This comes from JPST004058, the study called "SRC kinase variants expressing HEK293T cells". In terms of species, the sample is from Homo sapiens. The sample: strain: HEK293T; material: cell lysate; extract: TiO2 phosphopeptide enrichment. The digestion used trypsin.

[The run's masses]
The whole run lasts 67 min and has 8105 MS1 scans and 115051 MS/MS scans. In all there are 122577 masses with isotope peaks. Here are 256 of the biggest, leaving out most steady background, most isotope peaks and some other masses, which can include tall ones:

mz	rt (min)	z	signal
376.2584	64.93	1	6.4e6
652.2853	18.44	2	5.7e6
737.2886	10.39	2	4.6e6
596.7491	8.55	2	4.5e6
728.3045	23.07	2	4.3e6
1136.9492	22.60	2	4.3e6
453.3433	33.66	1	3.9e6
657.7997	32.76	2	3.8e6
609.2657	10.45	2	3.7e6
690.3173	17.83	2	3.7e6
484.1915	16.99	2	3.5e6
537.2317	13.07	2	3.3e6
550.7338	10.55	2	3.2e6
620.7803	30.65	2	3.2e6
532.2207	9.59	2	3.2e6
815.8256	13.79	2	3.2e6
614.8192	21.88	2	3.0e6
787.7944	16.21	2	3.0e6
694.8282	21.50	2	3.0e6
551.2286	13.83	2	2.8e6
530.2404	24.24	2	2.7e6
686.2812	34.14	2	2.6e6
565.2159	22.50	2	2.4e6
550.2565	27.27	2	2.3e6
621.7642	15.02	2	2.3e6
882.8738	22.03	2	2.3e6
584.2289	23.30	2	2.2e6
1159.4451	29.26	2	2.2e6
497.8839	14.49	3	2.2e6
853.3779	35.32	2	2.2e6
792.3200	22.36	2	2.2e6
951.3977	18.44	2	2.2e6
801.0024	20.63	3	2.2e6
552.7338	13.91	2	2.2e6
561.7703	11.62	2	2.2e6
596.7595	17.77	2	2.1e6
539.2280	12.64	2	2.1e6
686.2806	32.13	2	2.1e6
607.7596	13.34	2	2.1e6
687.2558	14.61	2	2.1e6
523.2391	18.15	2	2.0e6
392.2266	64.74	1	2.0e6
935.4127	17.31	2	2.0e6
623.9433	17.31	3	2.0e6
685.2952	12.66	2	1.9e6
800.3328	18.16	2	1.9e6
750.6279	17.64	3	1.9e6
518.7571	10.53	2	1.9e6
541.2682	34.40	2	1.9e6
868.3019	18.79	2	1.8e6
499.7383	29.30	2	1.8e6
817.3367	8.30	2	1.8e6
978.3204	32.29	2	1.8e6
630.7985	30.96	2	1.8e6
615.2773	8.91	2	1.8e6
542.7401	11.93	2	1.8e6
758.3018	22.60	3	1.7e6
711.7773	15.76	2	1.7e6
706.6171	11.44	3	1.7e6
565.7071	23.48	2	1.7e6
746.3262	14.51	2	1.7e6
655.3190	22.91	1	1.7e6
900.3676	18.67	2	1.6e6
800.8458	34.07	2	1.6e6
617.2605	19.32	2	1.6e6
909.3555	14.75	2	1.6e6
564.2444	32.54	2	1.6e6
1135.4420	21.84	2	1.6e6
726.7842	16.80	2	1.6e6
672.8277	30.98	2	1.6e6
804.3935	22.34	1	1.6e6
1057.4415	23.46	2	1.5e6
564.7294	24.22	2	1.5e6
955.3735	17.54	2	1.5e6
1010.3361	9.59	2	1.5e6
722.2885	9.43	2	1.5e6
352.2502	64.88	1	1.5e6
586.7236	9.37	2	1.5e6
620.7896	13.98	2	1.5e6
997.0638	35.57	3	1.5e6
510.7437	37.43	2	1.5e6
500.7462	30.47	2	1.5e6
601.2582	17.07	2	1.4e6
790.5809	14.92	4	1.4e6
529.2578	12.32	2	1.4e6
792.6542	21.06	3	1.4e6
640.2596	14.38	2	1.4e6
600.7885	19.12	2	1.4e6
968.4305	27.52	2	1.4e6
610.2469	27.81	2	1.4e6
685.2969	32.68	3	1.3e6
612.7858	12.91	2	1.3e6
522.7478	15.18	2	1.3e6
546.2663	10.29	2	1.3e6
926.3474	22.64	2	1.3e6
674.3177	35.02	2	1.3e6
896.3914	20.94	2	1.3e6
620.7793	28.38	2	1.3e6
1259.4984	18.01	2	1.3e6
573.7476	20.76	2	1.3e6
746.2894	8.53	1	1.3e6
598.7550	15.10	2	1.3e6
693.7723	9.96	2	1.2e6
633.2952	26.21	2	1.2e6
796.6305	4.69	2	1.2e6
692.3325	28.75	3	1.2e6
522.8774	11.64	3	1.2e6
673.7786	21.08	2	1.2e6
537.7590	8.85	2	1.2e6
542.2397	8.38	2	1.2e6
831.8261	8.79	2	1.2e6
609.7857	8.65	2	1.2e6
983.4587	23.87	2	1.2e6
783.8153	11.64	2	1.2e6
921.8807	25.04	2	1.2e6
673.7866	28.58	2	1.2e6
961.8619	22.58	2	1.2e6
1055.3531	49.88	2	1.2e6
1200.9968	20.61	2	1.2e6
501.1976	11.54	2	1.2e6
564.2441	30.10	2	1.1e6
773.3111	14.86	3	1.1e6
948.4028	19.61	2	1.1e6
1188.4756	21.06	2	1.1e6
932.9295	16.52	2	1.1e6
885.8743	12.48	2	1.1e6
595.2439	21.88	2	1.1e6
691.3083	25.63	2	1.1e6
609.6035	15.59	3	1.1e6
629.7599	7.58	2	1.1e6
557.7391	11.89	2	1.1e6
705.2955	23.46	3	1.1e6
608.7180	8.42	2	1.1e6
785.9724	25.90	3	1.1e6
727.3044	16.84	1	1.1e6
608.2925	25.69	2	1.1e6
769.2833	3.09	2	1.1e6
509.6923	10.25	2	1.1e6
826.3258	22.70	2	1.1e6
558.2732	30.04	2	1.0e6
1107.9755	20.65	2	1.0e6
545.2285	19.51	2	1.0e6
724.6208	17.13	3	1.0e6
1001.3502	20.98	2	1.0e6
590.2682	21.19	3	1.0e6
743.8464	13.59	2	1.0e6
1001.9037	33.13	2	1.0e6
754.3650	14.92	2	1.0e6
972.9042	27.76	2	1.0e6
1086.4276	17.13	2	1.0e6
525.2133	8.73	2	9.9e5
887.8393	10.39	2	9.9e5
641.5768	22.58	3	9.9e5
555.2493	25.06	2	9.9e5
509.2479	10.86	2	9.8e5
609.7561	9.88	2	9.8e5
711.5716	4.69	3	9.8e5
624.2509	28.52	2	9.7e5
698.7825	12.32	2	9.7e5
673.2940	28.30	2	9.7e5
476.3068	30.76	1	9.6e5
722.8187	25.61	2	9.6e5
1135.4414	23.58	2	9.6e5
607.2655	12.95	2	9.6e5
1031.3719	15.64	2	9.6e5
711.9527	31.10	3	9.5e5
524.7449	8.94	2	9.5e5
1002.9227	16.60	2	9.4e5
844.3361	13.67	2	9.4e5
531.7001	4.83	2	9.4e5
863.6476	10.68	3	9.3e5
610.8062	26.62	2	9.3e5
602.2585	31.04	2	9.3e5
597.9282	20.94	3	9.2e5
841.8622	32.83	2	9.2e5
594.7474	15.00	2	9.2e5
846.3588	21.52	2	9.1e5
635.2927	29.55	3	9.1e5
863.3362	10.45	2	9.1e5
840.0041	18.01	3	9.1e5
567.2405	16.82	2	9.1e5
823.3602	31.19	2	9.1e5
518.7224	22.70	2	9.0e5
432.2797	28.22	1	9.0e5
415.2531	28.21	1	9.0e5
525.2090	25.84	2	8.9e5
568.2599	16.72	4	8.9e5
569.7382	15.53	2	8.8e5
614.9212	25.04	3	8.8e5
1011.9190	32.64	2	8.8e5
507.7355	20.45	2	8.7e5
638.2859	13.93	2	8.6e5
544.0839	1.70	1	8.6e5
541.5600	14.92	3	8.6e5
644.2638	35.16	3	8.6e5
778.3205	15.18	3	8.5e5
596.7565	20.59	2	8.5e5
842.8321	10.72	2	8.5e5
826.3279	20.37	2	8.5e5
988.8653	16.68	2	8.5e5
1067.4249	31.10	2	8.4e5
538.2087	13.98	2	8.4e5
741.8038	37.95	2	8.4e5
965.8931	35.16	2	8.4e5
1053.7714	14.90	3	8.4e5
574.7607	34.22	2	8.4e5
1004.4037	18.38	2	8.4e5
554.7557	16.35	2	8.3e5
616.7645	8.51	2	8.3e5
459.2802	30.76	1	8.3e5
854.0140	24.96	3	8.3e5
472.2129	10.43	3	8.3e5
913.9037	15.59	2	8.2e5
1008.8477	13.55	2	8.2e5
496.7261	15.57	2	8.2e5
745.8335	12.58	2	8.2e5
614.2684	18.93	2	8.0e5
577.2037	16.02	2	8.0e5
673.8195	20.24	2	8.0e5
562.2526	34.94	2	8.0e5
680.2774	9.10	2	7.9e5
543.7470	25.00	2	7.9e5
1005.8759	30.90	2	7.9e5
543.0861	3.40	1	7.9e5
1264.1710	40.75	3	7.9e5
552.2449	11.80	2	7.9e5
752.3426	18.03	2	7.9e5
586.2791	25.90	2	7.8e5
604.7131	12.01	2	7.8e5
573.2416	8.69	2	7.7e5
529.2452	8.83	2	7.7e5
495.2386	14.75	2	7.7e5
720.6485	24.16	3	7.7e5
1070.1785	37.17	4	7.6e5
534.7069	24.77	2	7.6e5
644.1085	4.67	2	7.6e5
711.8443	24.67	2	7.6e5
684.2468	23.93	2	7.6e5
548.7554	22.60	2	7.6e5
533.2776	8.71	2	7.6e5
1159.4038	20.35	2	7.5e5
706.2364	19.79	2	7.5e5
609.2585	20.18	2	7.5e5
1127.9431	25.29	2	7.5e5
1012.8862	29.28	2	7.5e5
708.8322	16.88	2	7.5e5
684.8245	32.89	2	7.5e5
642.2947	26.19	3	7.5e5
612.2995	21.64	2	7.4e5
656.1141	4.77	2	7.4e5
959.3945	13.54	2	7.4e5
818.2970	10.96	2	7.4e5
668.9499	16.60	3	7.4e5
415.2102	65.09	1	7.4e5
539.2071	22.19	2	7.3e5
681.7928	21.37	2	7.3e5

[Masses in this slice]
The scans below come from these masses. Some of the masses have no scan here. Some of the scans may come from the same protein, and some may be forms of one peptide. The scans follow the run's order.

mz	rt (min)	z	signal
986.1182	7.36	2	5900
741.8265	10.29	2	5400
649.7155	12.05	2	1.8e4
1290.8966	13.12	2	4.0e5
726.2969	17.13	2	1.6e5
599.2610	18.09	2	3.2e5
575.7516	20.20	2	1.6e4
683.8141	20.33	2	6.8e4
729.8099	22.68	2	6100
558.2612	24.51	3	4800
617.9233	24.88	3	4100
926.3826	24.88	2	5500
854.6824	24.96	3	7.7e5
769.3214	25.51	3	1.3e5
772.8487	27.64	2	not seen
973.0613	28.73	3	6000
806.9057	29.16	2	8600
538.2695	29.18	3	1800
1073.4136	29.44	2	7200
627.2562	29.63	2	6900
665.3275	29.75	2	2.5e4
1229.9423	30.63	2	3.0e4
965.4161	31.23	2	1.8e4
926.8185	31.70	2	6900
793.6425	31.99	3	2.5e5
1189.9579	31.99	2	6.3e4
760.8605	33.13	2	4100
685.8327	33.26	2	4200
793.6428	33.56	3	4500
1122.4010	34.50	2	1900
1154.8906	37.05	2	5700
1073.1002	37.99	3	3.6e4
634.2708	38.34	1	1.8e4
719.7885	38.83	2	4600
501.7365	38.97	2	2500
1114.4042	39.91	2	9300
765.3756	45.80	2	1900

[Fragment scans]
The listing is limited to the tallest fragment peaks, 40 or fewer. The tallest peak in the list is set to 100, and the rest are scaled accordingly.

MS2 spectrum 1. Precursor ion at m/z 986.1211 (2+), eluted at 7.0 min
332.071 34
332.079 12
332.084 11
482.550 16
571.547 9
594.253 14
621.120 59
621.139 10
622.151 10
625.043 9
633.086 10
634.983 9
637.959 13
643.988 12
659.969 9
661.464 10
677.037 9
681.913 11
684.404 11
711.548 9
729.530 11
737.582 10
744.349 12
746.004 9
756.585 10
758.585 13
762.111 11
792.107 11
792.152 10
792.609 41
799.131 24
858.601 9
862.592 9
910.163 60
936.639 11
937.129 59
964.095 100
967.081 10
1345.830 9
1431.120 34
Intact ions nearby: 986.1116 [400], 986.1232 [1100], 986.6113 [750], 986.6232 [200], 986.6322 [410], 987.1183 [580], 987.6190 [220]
Best candidate: unidentified

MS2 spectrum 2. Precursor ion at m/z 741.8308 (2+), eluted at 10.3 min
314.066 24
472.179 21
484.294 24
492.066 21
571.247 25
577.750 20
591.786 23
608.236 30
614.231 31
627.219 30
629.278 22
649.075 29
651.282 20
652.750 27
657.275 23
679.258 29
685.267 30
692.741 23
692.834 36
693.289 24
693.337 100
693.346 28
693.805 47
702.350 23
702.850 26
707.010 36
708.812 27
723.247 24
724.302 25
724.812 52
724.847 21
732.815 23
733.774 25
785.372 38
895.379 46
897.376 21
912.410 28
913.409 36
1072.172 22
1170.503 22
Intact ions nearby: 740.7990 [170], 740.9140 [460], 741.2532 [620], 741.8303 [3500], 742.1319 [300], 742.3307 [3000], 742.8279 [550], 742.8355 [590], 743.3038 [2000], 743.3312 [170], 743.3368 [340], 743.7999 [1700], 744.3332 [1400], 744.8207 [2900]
Best candidate: GQQQEPGRYPS(+79.97)R
P(correct): 0.40
Competing matches: GQQQEPGRY(+79.97)PSR [0.20]; none of these [0.40]
The site of the modification is ambiguous.
Protein: Bromodomain adjacent to zinc finger domain protein 1A (BAZ1A, Q9NRL2), if the peptide is right
Fragment ions, taking the likeliest candidate: b5 571.25, b6-NH3 651.28, parent-H3PO4²⁺ 692.83, parent-H2O²⁺ 732.82, y7-NH3 895.38, y7 912.41

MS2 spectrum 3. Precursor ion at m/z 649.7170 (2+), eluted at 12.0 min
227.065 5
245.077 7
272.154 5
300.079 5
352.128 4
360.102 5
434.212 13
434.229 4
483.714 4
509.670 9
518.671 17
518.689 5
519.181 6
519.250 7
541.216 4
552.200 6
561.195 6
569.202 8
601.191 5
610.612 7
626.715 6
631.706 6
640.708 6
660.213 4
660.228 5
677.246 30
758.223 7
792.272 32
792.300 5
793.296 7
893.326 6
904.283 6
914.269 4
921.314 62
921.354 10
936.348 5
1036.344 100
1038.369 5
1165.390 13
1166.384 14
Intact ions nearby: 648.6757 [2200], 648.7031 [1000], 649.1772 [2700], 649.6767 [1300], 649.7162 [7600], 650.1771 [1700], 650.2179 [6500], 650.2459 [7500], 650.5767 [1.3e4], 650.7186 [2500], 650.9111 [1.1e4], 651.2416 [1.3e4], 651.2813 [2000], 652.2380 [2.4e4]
Best candidate: NRYY(+79.97)DEDED
P(correct): 0.75
Competing matches: NRY(+79.97)YDEDED [0.20]
The site of the modification is ambiguous.
Protein: LIM domain and actin-binding protein 1 (LIMA1, Q9UHB6)
Fragment ions, taking the likeliest candidate: y2-H2O 245.08, y3-H2O 360.10, b3 434.21, b7-H2O²⁺ 509.67, b7²⁺ 518.67, parent-H2O²⁺ 640.71, b4-NH3 660.21, b4 677.25, b5 792.27, a6 893.33, b6-NH3 904.28, b6 921.31, b7 1036.34, b8 1165.39, b8 M+1 1166.38

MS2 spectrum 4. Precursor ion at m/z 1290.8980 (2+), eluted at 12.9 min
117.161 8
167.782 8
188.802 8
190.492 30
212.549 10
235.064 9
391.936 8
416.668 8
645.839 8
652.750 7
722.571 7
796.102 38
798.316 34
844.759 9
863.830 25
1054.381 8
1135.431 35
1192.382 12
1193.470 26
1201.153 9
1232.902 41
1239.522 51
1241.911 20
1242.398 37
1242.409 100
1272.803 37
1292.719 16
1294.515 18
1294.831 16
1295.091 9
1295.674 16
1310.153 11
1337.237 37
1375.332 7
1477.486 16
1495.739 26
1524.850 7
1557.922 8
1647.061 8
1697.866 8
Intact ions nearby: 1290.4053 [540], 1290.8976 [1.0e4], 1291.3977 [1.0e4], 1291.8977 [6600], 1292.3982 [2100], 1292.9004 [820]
Best candidate: no reliable match

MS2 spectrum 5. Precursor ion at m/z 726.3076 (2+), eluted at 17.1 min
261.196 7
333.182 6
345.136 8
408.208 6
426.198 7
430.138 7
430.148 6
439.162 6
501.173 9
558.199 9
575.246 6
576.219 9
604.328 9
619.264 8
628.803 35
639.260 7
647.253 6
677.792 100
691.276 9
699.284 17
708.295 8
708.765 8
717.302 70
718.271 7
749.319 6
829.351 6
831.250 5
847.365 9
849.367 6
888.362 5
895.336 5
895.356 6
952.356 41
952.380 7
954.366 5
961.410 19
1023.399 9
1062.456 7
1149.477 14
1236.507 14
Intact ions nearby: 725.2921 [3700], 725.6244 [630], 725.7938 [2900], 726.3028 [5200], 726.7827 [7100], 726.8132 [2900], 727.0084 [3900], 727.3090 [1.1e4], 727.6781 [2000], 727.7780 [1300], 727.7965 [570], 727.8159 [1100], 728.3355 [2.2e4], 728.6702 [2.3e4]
Best candidate: QSSSTNY(+79.97)TNELK
P(correct): 0.99
Protein: LIM domain and actin-binding protein 1 (LIMA1, Q9UHB6)
Fragment ions: y9²⁺ 575.25, y5 604.33, parent-H2O²⁺ 717.30, y6-H2O 829.35, b7-NH3 831.25, y6 847.37, y7 961.41, y8 1062.46, y9 1149.48, y10 1236.51

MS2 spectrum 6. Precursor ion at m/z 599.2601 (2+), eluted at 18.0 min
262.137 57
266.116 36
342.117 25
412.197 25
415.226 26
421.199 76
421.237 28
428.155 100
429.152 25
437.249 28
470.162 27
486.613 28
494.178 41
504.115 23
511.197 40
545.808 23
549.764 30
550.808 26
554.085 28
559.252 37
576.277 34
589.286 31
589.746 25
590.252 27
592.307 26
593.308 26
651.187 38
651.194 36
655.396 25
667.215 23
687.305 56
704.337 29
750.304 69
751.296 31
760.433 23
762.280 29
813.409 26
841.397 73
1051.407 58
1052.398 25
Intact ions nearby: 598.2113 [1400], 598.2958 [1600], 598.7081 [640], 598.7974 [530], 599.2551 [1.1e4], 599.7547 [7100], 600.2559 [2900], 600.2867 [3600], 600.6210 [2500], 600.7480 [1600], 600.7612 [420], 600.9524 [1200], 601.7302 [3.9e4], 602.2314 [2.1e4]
Best candidate: Y(+79.97)LHQQWDK
P(correct): 0.99
Protein: DET1- and DDB1-associated protein 1 (DDA1, Q9BW61)
Fragment ions: y2 262.14, y6-H2O²⁺ 412.20, y6²⁺ 421.20, b3 494.18, y4-NH3 559.25, y4 576.28, parent-H2O²⁺ 590.25, y5-NH3 687.31, y5 704.34, b5 750.30, y6 841.40, b7 1051.41

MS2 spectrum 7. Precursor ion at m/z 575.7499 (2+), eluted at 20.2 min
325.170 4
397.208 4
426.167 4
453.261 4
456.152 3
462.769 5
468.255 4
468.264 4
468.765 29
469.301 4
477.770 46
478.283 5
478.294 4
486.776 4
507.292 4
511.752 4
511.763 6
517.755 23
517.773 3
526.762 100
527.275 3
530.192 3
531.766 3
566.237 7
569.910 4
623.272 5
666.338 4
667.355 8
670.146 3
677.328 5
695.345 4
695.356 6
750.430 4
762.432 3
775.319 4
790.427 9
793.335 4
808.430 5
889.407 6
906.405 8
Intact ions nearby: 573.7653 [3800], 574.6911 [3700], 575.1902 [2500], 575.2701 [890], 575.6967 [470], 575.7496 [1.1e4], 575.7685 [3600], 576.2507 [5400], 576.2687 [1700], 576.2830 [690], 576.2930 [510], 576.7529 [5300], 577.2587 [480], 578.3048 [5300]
Best candidate: RLS(+79.97)ESS(+79.97)ALK
P(correct): 0.55
Competing matches: RLS(+79.97)ES(+79.97)SALK [0.30]; none of these [0.15]
The site of the modification is ambiguous.
Protein: ATPase WRNIP1 (WRNIP1, Q96S55)
Fragment ions, taking the likeliest candidate: b4-H3PO4 468.26, parent-H3PO4²⁺ 526.76, b4 566.24, b7-H3PO4 793.34, b8-H3PO4 906.41

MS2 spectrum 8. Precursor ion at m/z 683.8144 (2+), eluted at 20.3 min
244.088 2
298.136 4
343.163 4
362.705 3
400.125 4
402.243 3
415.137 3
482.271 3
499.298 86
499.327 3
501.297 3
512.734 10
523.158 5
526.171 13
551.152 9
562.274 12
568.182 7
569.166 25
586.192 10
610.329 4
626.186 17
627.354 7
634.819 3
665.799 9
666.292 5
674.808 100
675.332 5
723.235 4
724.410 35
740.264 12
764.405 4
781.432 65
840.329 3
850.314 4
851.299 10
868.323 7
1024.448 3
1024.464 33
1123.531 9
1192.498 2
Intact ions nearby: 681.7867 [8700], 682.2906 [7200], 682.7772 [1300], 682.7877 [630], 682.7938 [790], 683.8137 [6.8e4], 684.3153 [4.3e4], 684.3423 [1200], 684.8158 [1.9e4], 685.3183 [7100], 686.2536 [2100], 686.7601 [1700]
Best candidate: QDVY(+79.97)GPQPQVR
P(correct): 0.99
Protein: Catenin delta-1 (CTNND1, O60716)
Fragment ions: b2 244.09, b3 343.16, y6²⁺ 362.71, internal-VY(+79.97)G 400.13, y3 402.24, y4-NH3 482.27, y4 499.30, y8²⁺ 512.73, internal-Y(+79.97)GPQ 526.17, y9²⁺ 562.27, b4-H2O 568.18, b4-NH3 569.17, b4 586.19, y5-NH3 610.33, b5-NH3 626.19, y5 627.35, parent-H3PO4²⁺ 634.82, parent-H2O²⁺ 674.81, b6-NH3 723.24, y6 724.41, b6 740.26, y7-NH3 764.41, y7 781.43, a7 840.33, b7-H2O 850.31, b7-NH3 851.30, b7 868.32, y8 1024.46, y9 1123.53, b10 1192.50

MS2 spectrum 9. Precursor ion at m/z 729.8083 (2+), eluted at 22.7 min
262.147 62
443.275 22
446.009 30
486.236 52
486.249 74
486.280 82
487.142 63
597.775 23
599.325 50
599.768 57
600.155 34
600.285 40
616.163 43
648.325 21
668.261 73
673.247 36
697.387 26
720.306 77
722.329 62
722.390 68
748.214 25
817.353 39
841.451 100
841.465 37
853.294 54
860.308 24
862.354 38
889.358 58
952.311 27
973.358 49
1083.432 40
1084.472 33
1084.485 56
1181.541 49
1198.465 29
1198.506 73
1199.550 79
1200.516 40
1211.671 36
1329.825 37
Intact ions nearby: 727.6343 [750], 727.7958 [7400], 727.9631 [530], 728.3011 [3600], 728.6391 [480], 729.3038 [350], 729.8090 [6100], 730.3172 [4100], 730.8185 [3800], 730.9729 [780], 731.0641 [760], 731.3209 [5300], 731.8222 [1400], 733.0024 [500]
Best candidate: MENY(+79.97)ELIHSSR
P(correct): 0.99
Protein: Nischarin (NISCH, Q9Y2I1)
Fragment ions: y2 262.15, y4 486.24, y5 599.33, y9²⁺ 599.77, b4-H2O 600.16, internal-ENY(+79.97)E 616.16, y7 841.45, b7 973.36, y8 1084.49, y9 1198.51

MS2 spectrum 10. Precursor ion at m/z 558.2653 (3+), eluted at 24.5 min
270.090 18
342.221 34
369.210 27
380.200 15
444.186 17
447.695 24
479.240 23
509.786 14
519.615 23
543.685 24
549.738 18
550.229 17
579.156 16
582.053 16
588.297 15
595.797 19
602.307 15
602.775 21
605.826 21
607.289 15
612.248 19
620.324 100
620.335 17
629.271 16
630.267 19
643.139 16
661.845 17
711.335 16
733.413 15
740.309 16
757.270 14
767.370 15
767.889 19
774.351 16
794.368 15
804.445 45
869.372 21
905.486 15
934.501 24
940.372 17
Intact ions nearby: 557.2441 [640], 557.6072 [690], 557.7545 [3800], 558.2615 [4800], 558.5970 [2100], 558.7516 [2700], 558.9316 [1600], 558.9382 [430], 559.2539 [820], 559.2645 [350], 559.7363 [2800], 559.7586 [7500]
Best candidate: PGLTY(+79.97)QEALESEKK
P(correct): 0.65
Competing matches: none of these [0.35]
Protein: Bromodomain adjacent to zinc finger domain protein 1A (BAZ1A, Q9NRL2), if the peptide is right
Fragment ions: b4 369.21, y5-H2O 602.31, b5 612.25, y5 620.32, y6 733.41, b6 740.31, y7 804.45, b8 940.37

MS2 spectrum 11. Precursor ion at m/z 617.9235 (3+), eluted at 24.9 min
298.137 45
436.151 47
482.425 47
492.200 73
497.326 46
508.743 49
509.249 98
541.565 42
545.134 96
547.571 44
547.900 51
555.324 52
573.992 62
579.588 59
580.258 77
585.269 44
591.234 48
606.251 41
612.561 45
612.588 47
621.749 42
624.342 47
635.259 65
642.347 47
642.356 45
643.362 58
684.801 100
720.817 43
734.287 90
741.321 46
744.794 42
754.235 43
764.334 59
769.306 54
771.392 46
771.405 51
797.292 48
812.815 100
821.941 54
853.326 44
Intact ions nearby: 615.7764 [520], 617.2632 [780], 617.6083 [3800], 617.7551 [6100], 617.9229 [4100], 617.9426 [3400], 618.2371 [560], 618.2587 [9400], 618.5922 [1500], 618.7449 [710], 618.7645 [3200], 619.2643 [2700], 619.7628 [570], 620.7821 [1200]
Best candidate: INSAVY(+79.97)S(+79.97)ADESLSAHK
P(correct): 0.90
Protein: PR domain zinc finger protein 4 (PRDM4, Q9UKN5)
Fragment ions: b3-NH3 298.14, y5 555.32, parent-H3PO4³⁺ 585.27, y6-H2O 624.34, y11-H3PO4²⁺ 635.26, y6 642.36, y12-H3PO4²⁺ 684.80, y13²⁺ 769.31, y7 771.41, y14²⁺ 812.82, b15²⁺ 853.33

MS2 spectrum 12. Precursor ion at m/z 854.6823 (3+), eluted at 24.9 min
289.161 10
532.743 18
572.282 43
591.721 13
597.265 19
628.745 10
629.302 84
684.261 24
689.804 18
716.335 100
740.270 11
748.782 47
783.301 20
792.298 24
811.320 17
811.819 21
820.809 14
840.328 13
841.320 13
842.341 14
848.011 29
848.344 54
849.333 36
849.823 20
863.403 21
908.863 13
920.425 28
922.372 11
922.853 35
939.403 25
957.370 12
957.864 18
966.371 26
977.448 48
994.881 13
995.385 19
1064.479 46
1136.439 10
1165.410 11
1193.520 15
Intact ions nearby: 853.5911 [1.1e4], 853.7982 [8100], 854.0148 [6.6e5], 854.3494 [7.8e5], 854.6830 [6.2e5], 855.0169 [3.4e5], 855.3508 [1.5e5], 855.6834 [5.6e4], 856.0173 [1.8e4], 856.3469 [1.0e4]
Best candidate: unidentified

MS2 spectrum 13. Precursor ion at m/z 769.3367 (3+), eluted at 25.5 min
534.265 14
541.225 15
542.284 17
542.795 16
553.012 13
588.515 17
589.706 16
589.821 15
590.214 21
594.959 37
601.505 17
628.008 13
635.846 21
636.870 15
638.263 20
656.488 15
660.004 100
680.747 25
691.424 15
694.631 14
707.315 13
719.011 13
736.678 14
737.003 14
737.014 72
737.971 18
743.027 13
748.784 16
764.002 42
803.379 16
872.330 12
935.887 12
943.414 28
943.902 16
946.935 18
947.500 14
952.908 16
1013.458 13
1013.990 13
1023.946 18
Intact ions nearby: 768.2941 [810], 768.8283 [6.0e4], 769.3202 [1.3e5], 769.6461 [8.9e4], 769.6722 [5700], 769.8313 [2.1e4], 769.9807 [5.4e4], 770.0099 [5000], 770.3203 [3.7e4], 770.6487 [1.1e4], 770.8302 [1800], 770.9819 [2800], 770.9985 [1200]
Best candidate: SPPRPSPGGLHY(+79.97)SDEDIC(+57.02)NK
P(correct): 0.85
Competing matches: none of these [0.15]
Protein: Protein sidekick-1 (SDK1, Q7Z5N4)
Fragment ions: y4 534.27, b11²⁺ 542.28, y10²⁺ 680.75, b13²⁺ 707.32, parent-H3PO4³⁺ 736.68, b17²⁺ 943.41

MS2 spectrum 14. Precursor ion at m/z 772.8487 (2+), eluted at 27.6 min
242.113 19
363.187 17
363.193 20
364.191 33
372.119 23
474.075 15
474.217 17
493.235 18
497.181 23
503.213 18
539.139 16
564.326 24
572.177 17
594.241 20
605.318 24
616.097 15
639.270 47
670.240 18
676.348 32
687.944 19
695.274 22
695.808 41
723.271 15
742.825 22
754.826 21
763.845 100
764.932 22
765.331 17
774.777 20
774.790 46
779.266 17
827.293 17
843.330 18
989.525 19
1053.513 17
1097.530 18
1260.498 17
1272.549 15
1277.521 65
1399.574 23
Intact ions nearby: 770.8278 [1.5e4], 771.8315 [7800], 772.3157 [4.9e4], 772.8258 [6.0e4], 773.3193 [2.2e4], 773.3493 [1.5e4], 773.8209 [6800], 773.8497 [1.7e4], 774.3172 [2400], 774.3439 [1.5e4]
Best candidate: PGLTY(+79.97)QEALESEK
P(correct): 0.50
Competing matches: none of these [0.50]
Protein: Bromodomain adjacent to zinc finger domain protein 1A (BAZ1A, Q9NRL2), if the peptide is right
Fragment ions: y3 363.19, y4-H2O 474.22, internal-Y(+79.97)QEA 572.18, b5-H2O 594.24, y5 605.32, y10²⁺ 639.27, y6 676.35, y11²⁺ 695.81, b6-NH3 723.27, parent-H2O²⁺ 763.85, y10-NH3 1260.50, y10 1277.52

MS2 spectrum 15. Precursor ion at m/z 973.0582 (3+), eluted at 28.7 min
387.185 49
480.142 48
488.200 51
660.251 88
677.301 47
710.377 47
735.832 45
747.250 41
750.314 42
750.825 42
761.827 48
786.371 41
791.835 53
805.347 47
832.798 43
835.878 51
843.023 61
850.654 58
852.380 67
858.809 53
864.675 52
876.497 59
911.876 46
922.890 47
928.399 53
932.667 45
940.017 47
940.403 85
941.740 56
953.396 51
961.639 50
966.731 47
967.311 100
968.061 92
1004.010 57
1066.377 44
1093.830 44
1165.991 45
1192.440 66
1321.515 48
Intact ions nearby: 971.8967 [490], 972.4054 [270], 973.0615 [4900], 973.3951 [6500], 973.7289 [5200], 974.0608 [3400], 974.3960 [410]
Best candidate: FVENGC(+57.02)HDNPTLDVAS(+79.97)DSQSEMQEK
P(correct): 0.25
Competing matches: FVENGC(+57.02)HDNPTLDVASDS(+79.97)QSEMQEK [0.20]; FVENGC(+57.02)HDNPTLDVASDSQS(+79.97)EMQEK [0.15]; none of these [0.40]
The site of the modification is ambiguous.
Protein: Podocalyxin-like protein 2 (PODXL2, Q9NZ53), if the peptide is right
Fragment ions, taking the likeliest candidate: y3-NH3 387.19, y11²⁺ 660.25, b13²⁺ 750.31, y16²⁺ 922.89, parent-H3PO4³⁺ 940.40, b23²⁺ 1321.52

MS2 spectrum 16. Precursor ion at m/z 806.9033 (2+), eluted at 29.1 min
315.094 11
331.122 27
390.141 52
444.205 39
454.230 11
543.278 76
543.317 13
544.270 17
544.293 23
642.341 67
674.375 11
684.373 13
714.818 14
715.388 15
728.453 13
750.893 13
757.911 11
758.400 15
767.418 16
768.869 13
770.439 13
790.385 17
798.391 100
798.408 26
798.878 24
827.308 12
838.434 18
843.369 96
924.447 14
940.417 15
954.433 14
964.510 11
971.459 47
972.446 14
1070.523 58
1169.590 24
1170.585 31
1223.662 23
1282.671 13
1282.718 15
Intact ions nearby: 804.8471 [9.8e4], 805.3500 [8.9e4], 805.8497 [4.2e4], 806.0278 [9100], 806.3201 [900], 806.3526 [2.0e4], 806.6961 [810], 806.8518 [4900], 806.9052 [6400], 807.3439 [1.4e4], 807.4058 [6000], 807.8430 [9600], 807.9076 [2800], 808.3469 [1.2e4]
Best candidate: NSEIVVKPNLEY(+79.97)K
P(correct): 0.99
Protein: Pseudouridylate synthase PUS7L (PUS7L, Q9H0K6)
Fragment ions: b3 331.12, y2 390.14, b4 444.21, internal-PNLE 454.23, b5 543.28, b6 642.34, parent-H3PO4²⁺ 757.91, b7 770.44, parent-NH3²⁺ 798.39, y6 843.37, y7-NH3 954.43, b9-NH3 964.51, y7 971.46, y8 1070.52, y9 1169.59, y9 M+1 1170.59, b11 1223.66, y10 1282.67

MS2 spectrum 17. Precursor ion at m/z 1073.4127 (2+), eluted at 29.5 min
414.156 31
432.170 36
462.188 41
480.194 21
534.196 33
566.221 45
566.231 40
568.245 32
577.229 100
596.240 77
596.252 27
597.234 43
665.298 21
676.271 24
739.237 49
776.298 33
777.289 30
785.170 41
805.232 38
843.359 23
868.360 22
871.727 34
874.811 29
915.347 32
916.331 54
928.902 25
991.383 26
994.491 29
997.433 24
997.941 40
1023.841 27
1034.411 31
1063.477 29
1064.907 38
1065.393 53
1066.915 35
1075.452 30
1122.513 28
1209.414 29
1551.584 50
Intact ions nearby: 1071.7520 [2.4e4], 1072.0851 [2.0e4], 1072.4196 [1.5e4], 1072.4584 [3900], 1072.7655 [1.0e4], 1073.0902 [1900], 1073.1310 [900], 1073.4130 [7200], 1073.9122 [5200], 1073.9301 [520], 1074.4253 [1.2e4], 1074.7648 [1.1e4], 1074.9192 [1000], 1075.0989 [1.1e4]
Best candidate: ESTNYPGDY(+79.97)TLC(+57.02)VSC(+57.02)DGK
P(correct): 0.45
Competing matches: ESTNYPGDYT(+79.97)LC(+57.02)VSC(+57.02)DGK [0.15]; none of these [0.40]
The site of the modification is ambiguous.
Protein: Tyrosine-protein kinase CSK (CSK, P41240), if the peptide is right
Fragment ions, taking the likeliest candidate: b4-H2O 414.16, b4 432.17, y5 566.22, b5-H2O 577.23, y6 665.30, y13²⁺ 776.30, parent-NH3²⁺ 1064.91, y13 1551.58

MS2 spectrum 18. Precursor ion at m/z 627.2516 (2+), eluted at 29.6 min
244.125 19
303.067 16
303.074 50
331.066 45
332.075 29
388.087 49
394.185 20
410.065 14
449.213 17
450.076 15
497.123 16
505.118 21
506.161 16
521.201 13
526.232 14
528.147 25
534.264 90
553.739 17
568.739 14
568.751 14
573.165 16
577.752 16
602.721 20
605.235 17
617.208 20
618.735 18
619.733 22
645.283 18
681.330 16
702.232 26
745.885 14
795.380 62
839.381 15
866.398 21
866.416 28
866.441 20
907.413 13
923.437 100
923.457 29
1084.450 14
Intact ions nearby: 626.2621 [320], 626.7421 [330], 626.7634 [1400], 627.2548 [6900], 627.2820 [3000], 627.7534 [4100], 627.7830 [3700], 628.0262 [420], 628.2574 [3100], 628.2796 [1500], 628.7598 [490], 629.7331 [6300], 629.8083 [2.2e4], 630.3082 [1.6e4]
Best candidate: SY(+79.97)GANFSWNK
P(correct): 0.99
Protein: NADH dehydrogenase [ubiquinone] iron-sulfur protein 4, mitochondrial (NDUFS4, O43181)
Fragment ions: y2-NH3 244.13, a2 303.07, b2 331.07, b3 388.09, y4 534.26, b5 573.17, parent-NH3²⁺ 618.74, y5 681.33, b6-H2O 702.23, y6 795.38, y7 866.42, y8 923.44

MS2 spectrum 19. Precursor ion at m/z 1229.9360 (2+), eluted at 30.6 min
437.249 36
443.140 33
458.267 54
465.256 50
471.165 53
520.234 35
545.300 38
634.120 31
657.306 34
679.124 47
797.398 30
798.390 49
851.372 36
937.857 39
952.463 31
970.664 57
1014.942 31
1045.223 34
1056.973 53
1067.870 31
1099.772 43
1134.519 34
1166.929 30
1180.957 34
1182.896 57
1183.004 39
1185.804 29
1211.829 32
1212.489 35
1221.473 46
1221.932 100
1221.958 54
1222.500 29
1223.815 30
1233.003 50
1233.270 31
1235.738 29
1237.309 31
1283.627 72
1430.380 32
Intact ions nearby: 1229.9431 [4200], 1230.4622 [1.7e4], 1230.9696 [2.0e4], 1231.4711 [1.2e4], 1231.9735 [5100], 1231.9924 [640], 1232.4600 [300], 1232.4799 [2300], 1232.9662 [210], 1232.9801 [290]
Best candidate: FYC(+57.02)DYC(+57.02)DTY(+79.97)LT(+79.97)HDSPSVR
P(correct): 0.20
Competing matches: FYC(+57.02)DYC(+57.02)DT(+79.97)YLT(+79.97)HDSPSVR [0.10]; FYC(+57.02)DYC(+57.02)DT(+79.97)Y(+79.97)LTHDSPSVR [0.10]; FYC(+57.02)DY(+79.97)C(+57.02)DTYLT(+79.97)HDSPSVR [0.10]; none of these [0.50]
The site of the modification is ambiguous.
Protein: U1 small nuclear ribonucleoprotein C (SNRPC, P09234), if the peptide is right
Fragment ions, taking the likeliest candidate: y4 458.27, b3 471.17, y5 545.30, y7 797.40, parent-H3PO4²⁺ 1180.96

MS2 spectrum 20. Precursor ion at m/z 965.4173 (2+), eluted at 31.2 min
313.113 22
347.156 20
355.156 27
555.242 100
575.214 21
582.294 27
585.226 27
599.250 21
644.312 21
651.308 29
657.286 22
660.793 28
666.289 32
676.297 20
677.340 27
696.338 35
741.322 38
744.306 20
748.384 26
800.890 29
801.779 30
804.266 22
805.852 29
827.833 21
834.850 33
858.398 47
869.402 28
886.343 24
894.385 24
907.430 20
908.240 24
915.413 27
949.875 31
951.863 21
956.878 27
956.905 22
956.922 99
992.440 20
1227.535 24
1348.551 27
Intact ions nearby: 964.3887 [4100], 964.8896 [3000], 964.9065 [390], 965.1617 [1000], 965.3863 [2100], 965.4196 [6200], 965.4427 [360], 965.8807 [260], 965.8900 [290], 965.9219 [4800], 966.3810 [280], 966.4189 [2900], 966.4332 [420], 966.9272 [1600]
Best candidate: VGYYVNNEY(+79.97)TETELR
P(correct): 0.80
Competing matches: VGYYVNNEYT(+79.97)ETELR [0.05]; none of these [0.15]
The site of the modification is ambiguous.
Protein: Histone chaperone ASF1A (ASF1A, Q9Y294)
Fragment ions, taking the likeliest candidate: b5 582.29, b6 696.34, y6 748.38, y12²⁺ 805.85, parent-NH3²⁺ 956.91, y10 1348.55

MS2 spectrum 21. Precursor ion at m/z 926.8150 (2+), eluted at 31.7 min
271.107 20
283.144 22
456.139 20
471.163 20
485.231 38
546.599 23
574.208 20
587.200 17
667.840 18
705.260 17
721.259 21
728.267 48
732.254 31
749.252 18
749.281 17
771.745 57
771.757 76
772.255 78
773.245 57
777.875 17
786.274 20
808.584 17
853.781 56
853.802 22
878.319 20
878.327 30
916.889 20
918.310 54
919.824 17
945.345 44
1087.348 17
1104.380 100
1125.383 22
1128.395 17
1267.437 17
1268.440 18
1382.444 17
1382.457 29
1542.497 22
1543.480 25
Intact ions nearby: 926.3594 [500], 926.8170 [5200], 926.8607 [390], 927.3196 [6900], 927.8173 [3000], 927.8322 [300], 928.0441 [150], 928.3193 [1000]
Best candidate: FYC(+57.02)DYC(+57.02)DTY(+79.97)LTHD
P(correct): 0.99
Protein: U1 small nuclear ribonucleoprotein C (SNRPC, P09234)
Fragment ions: y2 271.11, a2 283.14, b3 471.16, y4 485.23, y5 728.27, b5 749.25, y11²⁺ 771.75, parent-NH3²⁺ 918.31, y8 1104.38, b8 1125.38, y9 1267.44, y9 M+1 1268.44, y10 1382.46, y11 1542.50

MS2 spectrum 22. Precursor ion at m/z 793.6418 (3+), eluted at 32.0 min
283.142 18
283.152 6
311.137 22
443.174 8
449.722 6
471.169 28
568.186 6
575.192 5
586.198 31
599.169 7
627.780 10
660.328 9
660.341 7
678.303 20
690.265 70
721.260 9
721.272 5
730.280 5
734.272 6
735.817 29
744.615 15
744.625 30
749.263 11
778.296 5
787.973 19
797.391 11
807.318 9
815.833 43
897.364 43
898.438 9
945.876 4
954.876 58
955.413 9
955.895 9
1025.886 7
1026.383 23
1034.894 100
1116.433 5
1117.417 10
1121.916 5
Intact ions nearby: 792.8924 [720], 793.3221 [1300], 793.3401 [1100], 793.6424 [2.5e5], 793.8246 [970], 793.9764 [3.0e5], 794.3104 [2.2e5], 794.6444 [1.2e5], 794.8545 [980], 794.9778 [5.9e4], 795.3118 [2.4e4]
Relative to scan 21, this peptide measures about 526.29 Da heavier. Shared peaks include scan 21's b3 and b5. Moved by the same mass, divided by the ion's charge: that scan's y2 to 797.39 (y7 here), y11²⁺ to 1034.89 (y16²⁺ here).
Best candidate: FYC(+57.02)DYC(+57.02)DTY(+79.97)LTHDSPSVR
P(correct): 0.99
Protein: U1 small nuclear ribonucleoprotein C (SNRPC, P09234)
Fragment ions: a2 283.14, b2 311.14, a3 443.17, y8²⁺ 449.72, b3 471.17, b4-H2O 568.19, b4 586.20, y10²⁺ 627.78, y6 660.33, y11²⁺ 678.30, y16³⁺ 690.27, a5 721.26, y12²⁺ 735.82, y17³⁺ 744.62, b5 749.26, parent-NH3³⁺ 787.97, y7 797.39, y13-NH3²⁺ 807.32, y13²⁺ 815.83, y14²⁺ 897.36, y8 898.44, y15-H2O²⁺ 945.88, y15²⁺ 954.88, y16-H2O²⁺ 1025.89, y16-NH3²⁺ 1026.38, y16²⁺ 1034.89, y17²⁺ 1116.43

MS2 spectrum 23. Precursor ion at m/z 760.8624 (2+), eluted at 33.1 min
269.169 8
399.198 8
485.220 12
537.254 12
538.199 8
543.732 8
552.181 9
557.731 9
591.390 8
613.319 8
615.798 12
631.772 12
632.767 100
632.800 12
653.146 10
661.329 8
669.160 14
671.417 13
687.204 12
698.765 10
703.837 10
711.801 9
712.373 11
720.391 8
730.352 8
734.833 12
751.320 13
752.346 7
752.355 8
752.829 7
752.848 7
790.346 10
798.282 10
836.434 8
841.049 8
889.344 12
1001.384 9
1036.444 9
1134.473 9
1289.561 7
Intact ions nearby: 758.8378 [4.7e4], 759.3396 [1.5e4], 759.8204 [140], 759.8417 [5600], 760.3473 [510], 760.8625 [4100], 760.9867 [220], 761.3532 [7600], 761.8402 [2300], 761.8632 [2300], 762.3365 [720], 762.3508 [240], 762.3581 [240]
Best candidate: NSY(+79.97)VRDDAIFIK
P(correct): 0.80
Competing matches: NS(+79.97)YVRDDAIFIK [0.10]
The site of the modification is ambiguous.
Protein: TNF receptor-associated factor 2 (TRAF2, Q12933)
Fragment ions, taking the likeliest candidate: b9²⁺ 557.73, y5 591.39, y11²⁺ 703.84, parent-NH3²⁺ 752.35, parent-NH3²⁺ M+1 752.85, b6-NH3 798.28, b8 1001.38

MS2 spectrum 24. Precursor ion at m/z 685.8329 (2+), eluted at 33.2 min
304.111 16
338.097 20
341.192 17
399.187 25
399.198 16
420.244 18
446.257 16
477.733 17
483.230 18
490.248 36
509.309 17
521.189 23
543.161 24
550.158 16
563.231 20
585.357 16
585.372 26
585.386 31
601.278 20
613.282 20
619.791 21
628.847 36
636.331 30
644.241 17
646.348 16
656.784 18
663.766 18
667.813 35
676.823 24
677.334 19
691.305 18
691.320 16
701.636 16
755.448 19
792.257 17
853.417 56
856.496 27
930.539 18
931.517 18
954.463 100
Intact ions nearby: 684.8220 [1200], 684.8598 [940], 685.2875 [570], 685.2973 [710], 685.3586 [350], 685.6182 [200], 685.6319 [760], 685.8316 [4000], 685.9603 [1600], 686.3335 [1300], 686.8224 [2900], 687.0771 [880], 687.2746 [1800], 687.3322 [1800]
Best candidate: TDSLTTS(+79.97)PILSR
P(correct): 0.80
Competing matches: TDSLTT(+79.97)SPILSR [0.05]
The site of the modification is ambiguous.
Protein: Protein inturned (INTU, Q9ULD6)
Fragment ions, taking the likeliest candidate: b3 304.11, b4-H2O 399.19, y8²⁺ 477.73, y5 585.37, b6-H2O 601.28, parent-H2O²⁺ 676.82, y7-H3PO4 755.45, y7 853.42, y8-H3PO4 856.50, y8 954.46

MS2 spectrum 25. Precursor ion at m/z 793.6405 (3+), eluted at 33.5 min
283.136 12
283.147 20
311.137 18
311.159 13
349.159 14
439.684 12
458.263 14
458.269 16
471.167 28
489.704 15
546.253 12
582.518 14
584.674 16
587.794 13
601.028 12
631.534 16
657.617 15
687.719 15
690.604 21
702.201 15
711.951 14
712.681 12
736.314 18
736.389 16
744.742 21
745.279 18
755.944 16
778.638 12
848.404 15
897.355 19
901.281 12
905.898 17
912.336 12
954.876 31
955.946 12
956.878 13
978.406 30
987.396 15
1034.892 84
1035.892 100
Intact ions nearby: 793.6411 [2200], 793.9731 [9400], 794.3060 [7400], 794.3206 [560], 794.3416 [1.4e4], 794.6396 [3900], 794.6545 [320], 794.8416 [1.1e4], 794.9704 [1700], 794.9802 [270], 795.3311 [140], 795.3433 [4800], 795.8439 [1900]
The same precursor as scan 22, but 2 min later. A modification may sit on another residue here, which would move the fragments between the two sites. Recurring here: that scan's b2, b3, y14²⁺, y15²⁺ and y16²⁺.
Best candidate: FYC(+57.02)DYC(+57.02)DTYLTHDS(+79.97)PSVR
P(correct): 0.75
Competing matches: FYC(+57.02)DYC(+57.02)DTYLT(+79.97)HDSPSVR [0.05]; FYC(+57.02)DY(+79.97)C(+57.02)DTYLTHDSPSVR [0.05]; none of these [0.15]
The site of the modification is ambiguous.
Protein: U1 small nuclear ribonucleoprotein C (SNRPC, P09234)
Fragment ions, taking the likeliest candidate: a2 283.15, b2 311.14, y4 458.27, b3 471.17, y8²⁺ 489.70, y9²⁺ 546.25, y14²⁺ 897.36, y15-H3PO4²⁺ 905.90, b14-H3PO4²⁺ 912.34, y15²⁺ 954.88, y8 978.41, y16²⁺ 1034.89

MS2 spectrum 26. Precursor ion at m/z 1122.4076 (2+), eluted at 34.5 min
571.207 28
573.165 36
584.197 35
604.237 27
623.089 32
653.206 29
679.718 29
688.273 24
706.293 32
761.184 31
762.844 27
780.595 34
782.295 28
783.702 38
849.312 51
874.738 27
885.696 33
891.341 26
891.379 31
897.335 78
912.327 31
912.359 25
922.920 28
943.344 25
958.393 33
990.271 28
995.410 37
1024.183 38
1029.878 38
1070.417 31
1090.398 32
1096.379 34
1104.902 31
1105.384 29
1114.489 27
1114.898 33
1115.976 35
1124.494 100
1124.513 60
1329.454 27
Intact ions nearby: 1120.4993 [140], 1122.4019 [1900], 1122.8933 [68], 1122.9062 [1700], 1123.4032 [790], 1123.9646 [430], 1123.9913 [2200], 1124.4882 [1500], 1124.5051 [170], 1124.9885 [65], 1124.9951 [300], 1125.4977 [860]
Best candidate: SMGYDDLDYGM(+15.99)MSDY(+79.97)GTAR
P(correct): 0.20
Competing matches: SMGYDDLDYGM(+15.99)MSDYGT(+79.97)AR [0.15]; SMGYDDLDYGM(+15.99)MS(+79.97)DYGTAR [0.15]; SMGYDDLDYGMM(+15.99)S(+79.97)DYGTAR [0.05]; none of these [0.45]
The site of the modification is ambiguous.
Protein: Catenin delta-1 (CTNND1, O60716), if the peptide is right
Fragment ions, taking the likeliest candidate: y10-NH3²⁺ 584.20, b7 782.30, y7 849.31, b8 897.34, parent-CH4SO²⁺ 1090.40, y11-H2O 1329.45

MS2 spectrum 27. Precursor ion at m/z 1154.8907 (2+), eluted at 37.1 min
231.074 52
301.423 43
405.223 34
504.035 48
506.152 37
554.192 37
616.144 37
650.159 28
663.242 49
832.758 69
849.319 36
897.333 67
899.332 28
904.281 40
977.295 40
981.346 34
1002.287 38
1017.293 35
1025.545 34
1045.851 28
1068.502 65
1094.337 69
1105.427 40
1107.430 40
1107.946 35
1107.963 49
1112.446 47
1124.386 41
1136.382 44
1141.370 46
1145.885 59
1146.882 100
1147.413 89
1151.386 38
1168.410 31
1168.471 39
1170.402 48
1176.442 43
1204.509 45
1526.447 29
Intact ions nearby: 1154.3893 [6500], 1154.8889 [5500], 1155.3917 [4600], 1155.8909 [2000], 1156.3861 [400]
Best candidate: SMGYDDLDY(+79.97)GMMSDY(+79.97)GTAR with an M+1 precursor
P(correct): 0.35
Competing matches: SMGY(+79.97)DDLDYGMMSDY(+79.97)GTAR with an M+1 precursor [0.05]; none of these [0.60]
The site of the modification is ambiguous.
Protein: Catenin delta-1 (CTNND1, O60716), if the peptide is right
Fragment ions, taking the likeliest candidate: b5 554.19, y7 849.32, b8 897.33, parent-NH3²⁺ 1145.89, y10-NH3 1151.39, y10 1168.41, y12 1526.45

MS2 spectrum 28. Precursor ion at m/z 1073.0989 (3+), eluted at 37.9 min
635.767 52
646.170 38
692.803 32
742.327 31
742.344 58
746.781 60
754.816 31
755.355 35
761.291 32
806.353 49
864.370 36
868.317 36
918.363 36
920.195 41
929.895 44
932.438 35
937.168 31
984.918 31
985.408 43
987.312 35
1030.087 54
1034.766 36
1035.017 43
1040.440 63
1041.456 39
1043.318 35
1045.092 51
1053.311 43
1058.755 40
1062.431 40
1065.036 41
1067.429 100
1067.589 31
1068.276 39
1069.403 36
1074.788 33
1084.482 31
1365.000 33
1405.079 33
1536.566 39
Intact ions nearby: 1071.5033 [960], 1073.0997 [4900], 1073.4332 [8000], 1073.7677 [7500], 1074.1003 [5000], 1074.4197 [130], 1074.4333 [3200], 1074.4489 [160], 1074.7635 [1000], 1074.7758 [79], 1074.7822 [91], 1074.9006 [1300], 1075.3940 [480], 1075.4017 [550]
Best candidate: EGHSLEMENENLVENGADSDEDDNS(+79.97)FLK
P(correct): 0.55
Competing matches: EGHSLEMENENLVENGADS(+79.97)DEDDNSFLK [0.05]; none of these [0.40]
The site of the modification is ambiguous.
Protein: LIM domain and actin-binding protein 1 (LIMA1, Q9UHB6), if the peptide is right
Fragment ions, taking the likeliest candidate: y13²⁺ 746.78, y14-H3PO4²⁺ 754.82, b14²⁺ 806.35, y15²⁺ 868.32, y7 918.36, b18²⁺ 984.92, y27³⁺ 1030.09, parent-H3PO4³⁺ 1040.44, parent-NH3³⁺ 1067.43

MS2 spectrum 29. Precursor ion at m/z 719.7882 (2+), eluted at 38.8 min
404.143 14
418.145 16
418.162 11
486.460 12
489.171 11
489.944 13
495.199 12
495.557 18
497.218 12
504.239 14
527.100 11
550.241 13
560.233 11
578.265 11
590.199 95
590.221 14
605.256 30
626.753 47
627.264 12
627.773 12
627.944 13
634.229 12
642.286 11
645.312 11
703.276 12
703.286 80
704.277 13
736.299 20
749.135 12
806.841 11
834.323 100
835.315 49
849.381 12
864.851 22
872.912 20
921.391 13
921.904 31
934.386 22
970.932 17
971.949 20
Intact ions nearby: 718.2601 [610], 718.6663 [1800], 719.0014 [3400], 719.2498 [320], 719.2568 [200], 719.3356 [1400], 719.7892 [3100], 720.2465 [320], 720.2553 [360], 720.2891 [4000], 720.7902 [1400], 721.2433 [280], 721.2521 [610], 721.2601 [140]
Best candidate: GEFGDVMLGDY(+79.97)R
P(correct): 0.90
Protein: Tyrosine-protein kinase CSK (CSK, P41240)
Fragment ions: y2 418.15, y4 590.20, b6 605.26, y10²⁺ 626.75, y5 703.29, b7 736.30, y6 834.32, b8 849.38

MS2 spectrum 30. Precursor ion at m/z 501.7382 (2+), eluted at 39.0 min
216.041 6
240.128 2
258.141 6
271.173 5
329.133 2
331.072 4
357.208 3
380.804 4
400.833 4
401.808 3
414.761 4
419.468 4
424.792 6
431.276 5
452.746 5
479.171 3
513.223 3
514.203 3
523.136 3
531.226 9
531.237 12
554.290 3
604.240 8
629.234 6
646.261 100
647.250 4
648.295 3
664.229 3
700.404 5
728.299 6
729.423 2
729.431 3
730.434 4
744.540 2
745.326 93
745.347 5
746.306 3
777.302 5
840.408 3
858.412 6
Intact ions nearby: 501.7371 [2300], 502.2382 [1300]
Best candidate: GSLVDY(+79.97)LR
P(correct): 0.99
Protein: Tyrosine-protein kinase CSK (CSK, P41240)
Fragment ions: imm Y(ph) 216.04, b3 258.14, y2-NH3 271.17, b4 357.21, parent-H3PO4²⁺ 452.75, y3-H2O 513.22, y3-NH3 514.20, y3 531.24, y4-NH3 629.23, y4 646.26, y5-NH3 728.30, y5 745.33, y6-H2O 840.41, y6 858.41

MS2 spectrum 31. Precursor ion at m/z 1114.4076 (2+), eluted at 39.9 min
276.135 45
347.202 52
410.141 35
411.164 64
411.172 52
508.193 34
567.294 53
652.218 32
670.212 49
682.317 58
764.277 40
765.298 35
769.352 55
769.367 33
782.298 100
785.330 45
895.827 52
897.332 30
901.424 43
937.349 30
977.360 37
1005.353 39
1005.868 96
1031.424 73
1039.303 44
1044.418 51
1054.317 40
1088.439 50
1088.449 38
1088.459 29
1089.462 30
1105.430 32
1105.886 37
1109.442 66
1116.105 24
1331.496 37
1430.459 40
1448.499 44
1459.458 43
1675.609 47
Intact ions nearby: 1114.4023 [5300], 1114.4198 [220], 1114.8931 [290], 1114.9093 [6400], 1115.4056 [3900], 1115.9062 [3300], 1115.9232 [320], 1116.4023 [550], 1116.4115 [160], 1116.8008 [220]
Best candidate: SMGYDDLDY(+79.97)GMMSDYGTAR
P(correct): 0.98
Protein: Catenin delta-1 (CTNND1, O60716)
Fragment ions: y3 347.20, y5 567.29, y6 682.32, y7 769.35, b7 782.30, b8 897.33, y17²⁺ 1005.35, y9 1031.42, y10 1088.45, parent-NH3²⁺ 1105.89, y11 1331.50, b12 1459.46

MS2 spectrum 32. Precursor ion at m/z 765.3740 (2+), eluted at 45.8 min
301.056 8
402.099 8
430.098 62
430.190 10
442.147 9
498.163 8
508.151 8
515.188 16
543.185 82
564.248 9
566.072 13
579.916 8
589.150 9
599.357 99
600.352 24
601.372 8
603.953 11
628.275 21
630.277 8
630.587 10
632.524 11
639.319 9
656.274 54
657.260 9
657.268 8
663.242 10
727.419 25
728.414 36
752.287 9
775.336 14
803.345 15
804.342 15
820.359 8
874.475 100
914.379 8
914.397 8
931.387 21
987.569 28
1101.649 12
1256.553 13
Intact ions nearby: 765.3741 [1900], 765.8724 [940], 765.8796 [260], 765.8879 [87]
Best candidate: GY(+79.97)ELLFQPEVVR
P(correct): 0.99
Protein: Catenin delta-1 (CTNND1, O60716)
Fragment ions: b2 301.06, a3 402.10, b3 430.10, a4 515.19, b4 543.19, y5 599.36, a5 628.28, b5 656.27, y6 727.42, b6 803.35, b6 M+1 804.34, y7 874.48, b7-NH3 914.38, b7 931.39, y8 987.57, b10 1256.55

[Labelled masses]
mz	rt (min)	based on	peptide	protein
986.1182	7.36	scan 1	unknown	-
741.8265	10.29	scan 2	GQQQEPGRYPS(+79.97)R (only a guess)	BAZ1A, if the peptide is right
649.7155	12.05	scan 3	NRYY(+79.97)DEDED (site uncertain)	LIMA1
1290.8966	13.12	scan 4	unknown	-
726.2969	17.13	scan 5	QSSSTNY(+79.97)TNELK	LIMA1
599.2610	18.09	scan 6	Y(+79.97)LHQQWDK	DDA1
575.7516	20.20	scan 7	RLS(+79.97)ESS(+79.97)ALK (site uncertain)	WRNIP1
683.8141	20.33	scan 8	QDVY(+79.97)GPQPQVR	CTNND1
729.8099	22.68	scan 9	MENY(+79.97)ELIHSSR	NISCH
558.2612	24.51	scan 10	PGLTY(+79.97)QEALESEKK (uncertain)	BAZ1A, if the peptide is right
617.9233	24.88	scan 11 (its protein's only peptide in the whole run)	INSAVY(+79.97)S(+79.97)ADESLSAHK	PRDM4 (rests on one peptide)
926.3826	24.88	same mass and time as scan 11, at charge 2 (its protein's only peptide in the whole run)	INSAVY(+79.97)S(+79.97)ADESLSAHK	PRDM4 (rests on one peptide)
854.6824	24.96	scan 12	unknown	-
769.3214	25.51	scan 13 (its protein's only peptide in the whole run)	SPPRPSPGGLHY(+79.97)SDEDIC(+57.02)NK	SDK1 (rests on one peptide)
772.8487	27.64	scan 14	PGLTY(+79.97)QEALESEK (uncertain)	BAZ1A, if the peptide is right
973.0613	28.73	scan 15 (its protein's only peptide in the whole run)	FVENGC(+57.02)HDNPTLDVAS(+79.97)DSQSEMQEK (only a guess)	PODXL2, if the peptide is right (rests on one peptide)
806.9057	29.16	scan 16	NSEIVVKPNLEY(+79.97)K	PUS7L
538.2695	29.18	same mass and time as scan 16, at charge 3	NSEIVVKPNLEY(+79.97)K	PUS7L
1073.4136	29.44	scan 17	ESTNYPGDY(+79.97)TLC(+57.02)VSC(+57.02)DGK (only a guess)	CSK, if the peptide is right
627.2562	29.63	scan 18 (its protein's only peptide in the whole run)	SY(+79.97)GANFSWNK	NDUFS4 (rests on one peptide)
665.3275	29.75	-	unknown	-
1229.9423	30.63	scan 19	FYC(+57.02)DYC(+57.02)DTY(+79.97)LT(+79.97)HDSPSVR (only a guess)	SNRPC, if the peptide is right
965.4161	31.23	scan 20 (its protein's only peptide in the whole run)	VGYYVNNEY(+79.97)TETELR (site uncertain)	ASF1A (rests on one peptide)
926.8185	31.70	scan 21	FYC(+57.02)DYC(+57.02)DTY(+79.97)LTHD	SNRPC
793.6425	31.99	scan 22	FYC(+57.02)DYC(+57.02)DTY(+79.97)LTHDSPSVR	SNRPC
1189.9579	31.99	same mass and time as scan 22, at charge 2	FYC(+57.02)DYC(+57.02)DTY(+79.97)LTHDSPSVR	SNRPC
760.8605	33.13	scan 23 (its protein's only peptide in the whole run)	NSY(+79.97)VRDDAIFIK (site uncertain)	TRAF2 (rests on one peptide)
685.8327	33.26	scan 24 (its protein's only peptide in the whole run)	TDSLTTS(+79.97)PILSR (site uncertain)	INTU (rests on one peptide)
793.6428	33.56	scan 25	FYC(+57.02)DYC(+57.02)DTYLTHDS(+79.97)PSVR (site uncertain)	SNRPC
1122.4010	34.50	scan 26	SMGYDDLDYGM(+15.99)MSDY(+79.97)GTAR (only a guess)	CTNND1, if the peptide is right
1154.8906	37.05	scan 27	SMGYDDLDY(+79.97)GMMSDY(+79.97)GTAR with an M+1 precursor (only a guess)	CTNND1, if the peptide is right
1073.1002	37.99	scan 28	EGHSLEMENENLVENGADSDEDDNS(+79.97)FLK (uncertain)	LIMA1, if the peptide is right
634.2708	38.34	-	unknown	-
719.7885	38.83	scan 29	GEFGDVMLGDY(+79.97)R	CSK
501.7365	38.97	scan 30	GSLVDY(+79.97)LR	CSK
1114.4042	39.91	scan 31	SMGYDDLDY(+79.97)GMMSDYGTAR	CTNND1
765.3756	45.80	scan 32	GY(+79.97)ELLFQPEVVR	CTNND1

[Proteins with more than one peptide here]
- Scans 3 and 5: 2 peptides of LIM domain and actin-binding protein 1 (LIMA1, Q9UHB6). These scans cover residues 281-292 and 749-757 of its 759 residues. Scan 28 may belong here too.
- Scans 8, 31 and 32: 3 peptides of Catenin delta-1 (CTNND1, O60716). These scans cover residues 254-264, 288-306 and 655-666 of its 968 residues. Scans 26 and 27 may belong here too.
- Scans 21, 22 and 25: 2 peptides of U1 small nuclear ribonucleoprotein C (SNRPC, P09234). These scans cover residues 4-21 of its 159 residues. Scan 19 may belong here too.
- Scans 29 and 30: 2 peptides of Tyrosine-protein kinase CSK (CSK, P41240). These scans cover residues 204-215 and 272-279 of its 450 residues. Scan 17 may belong here too.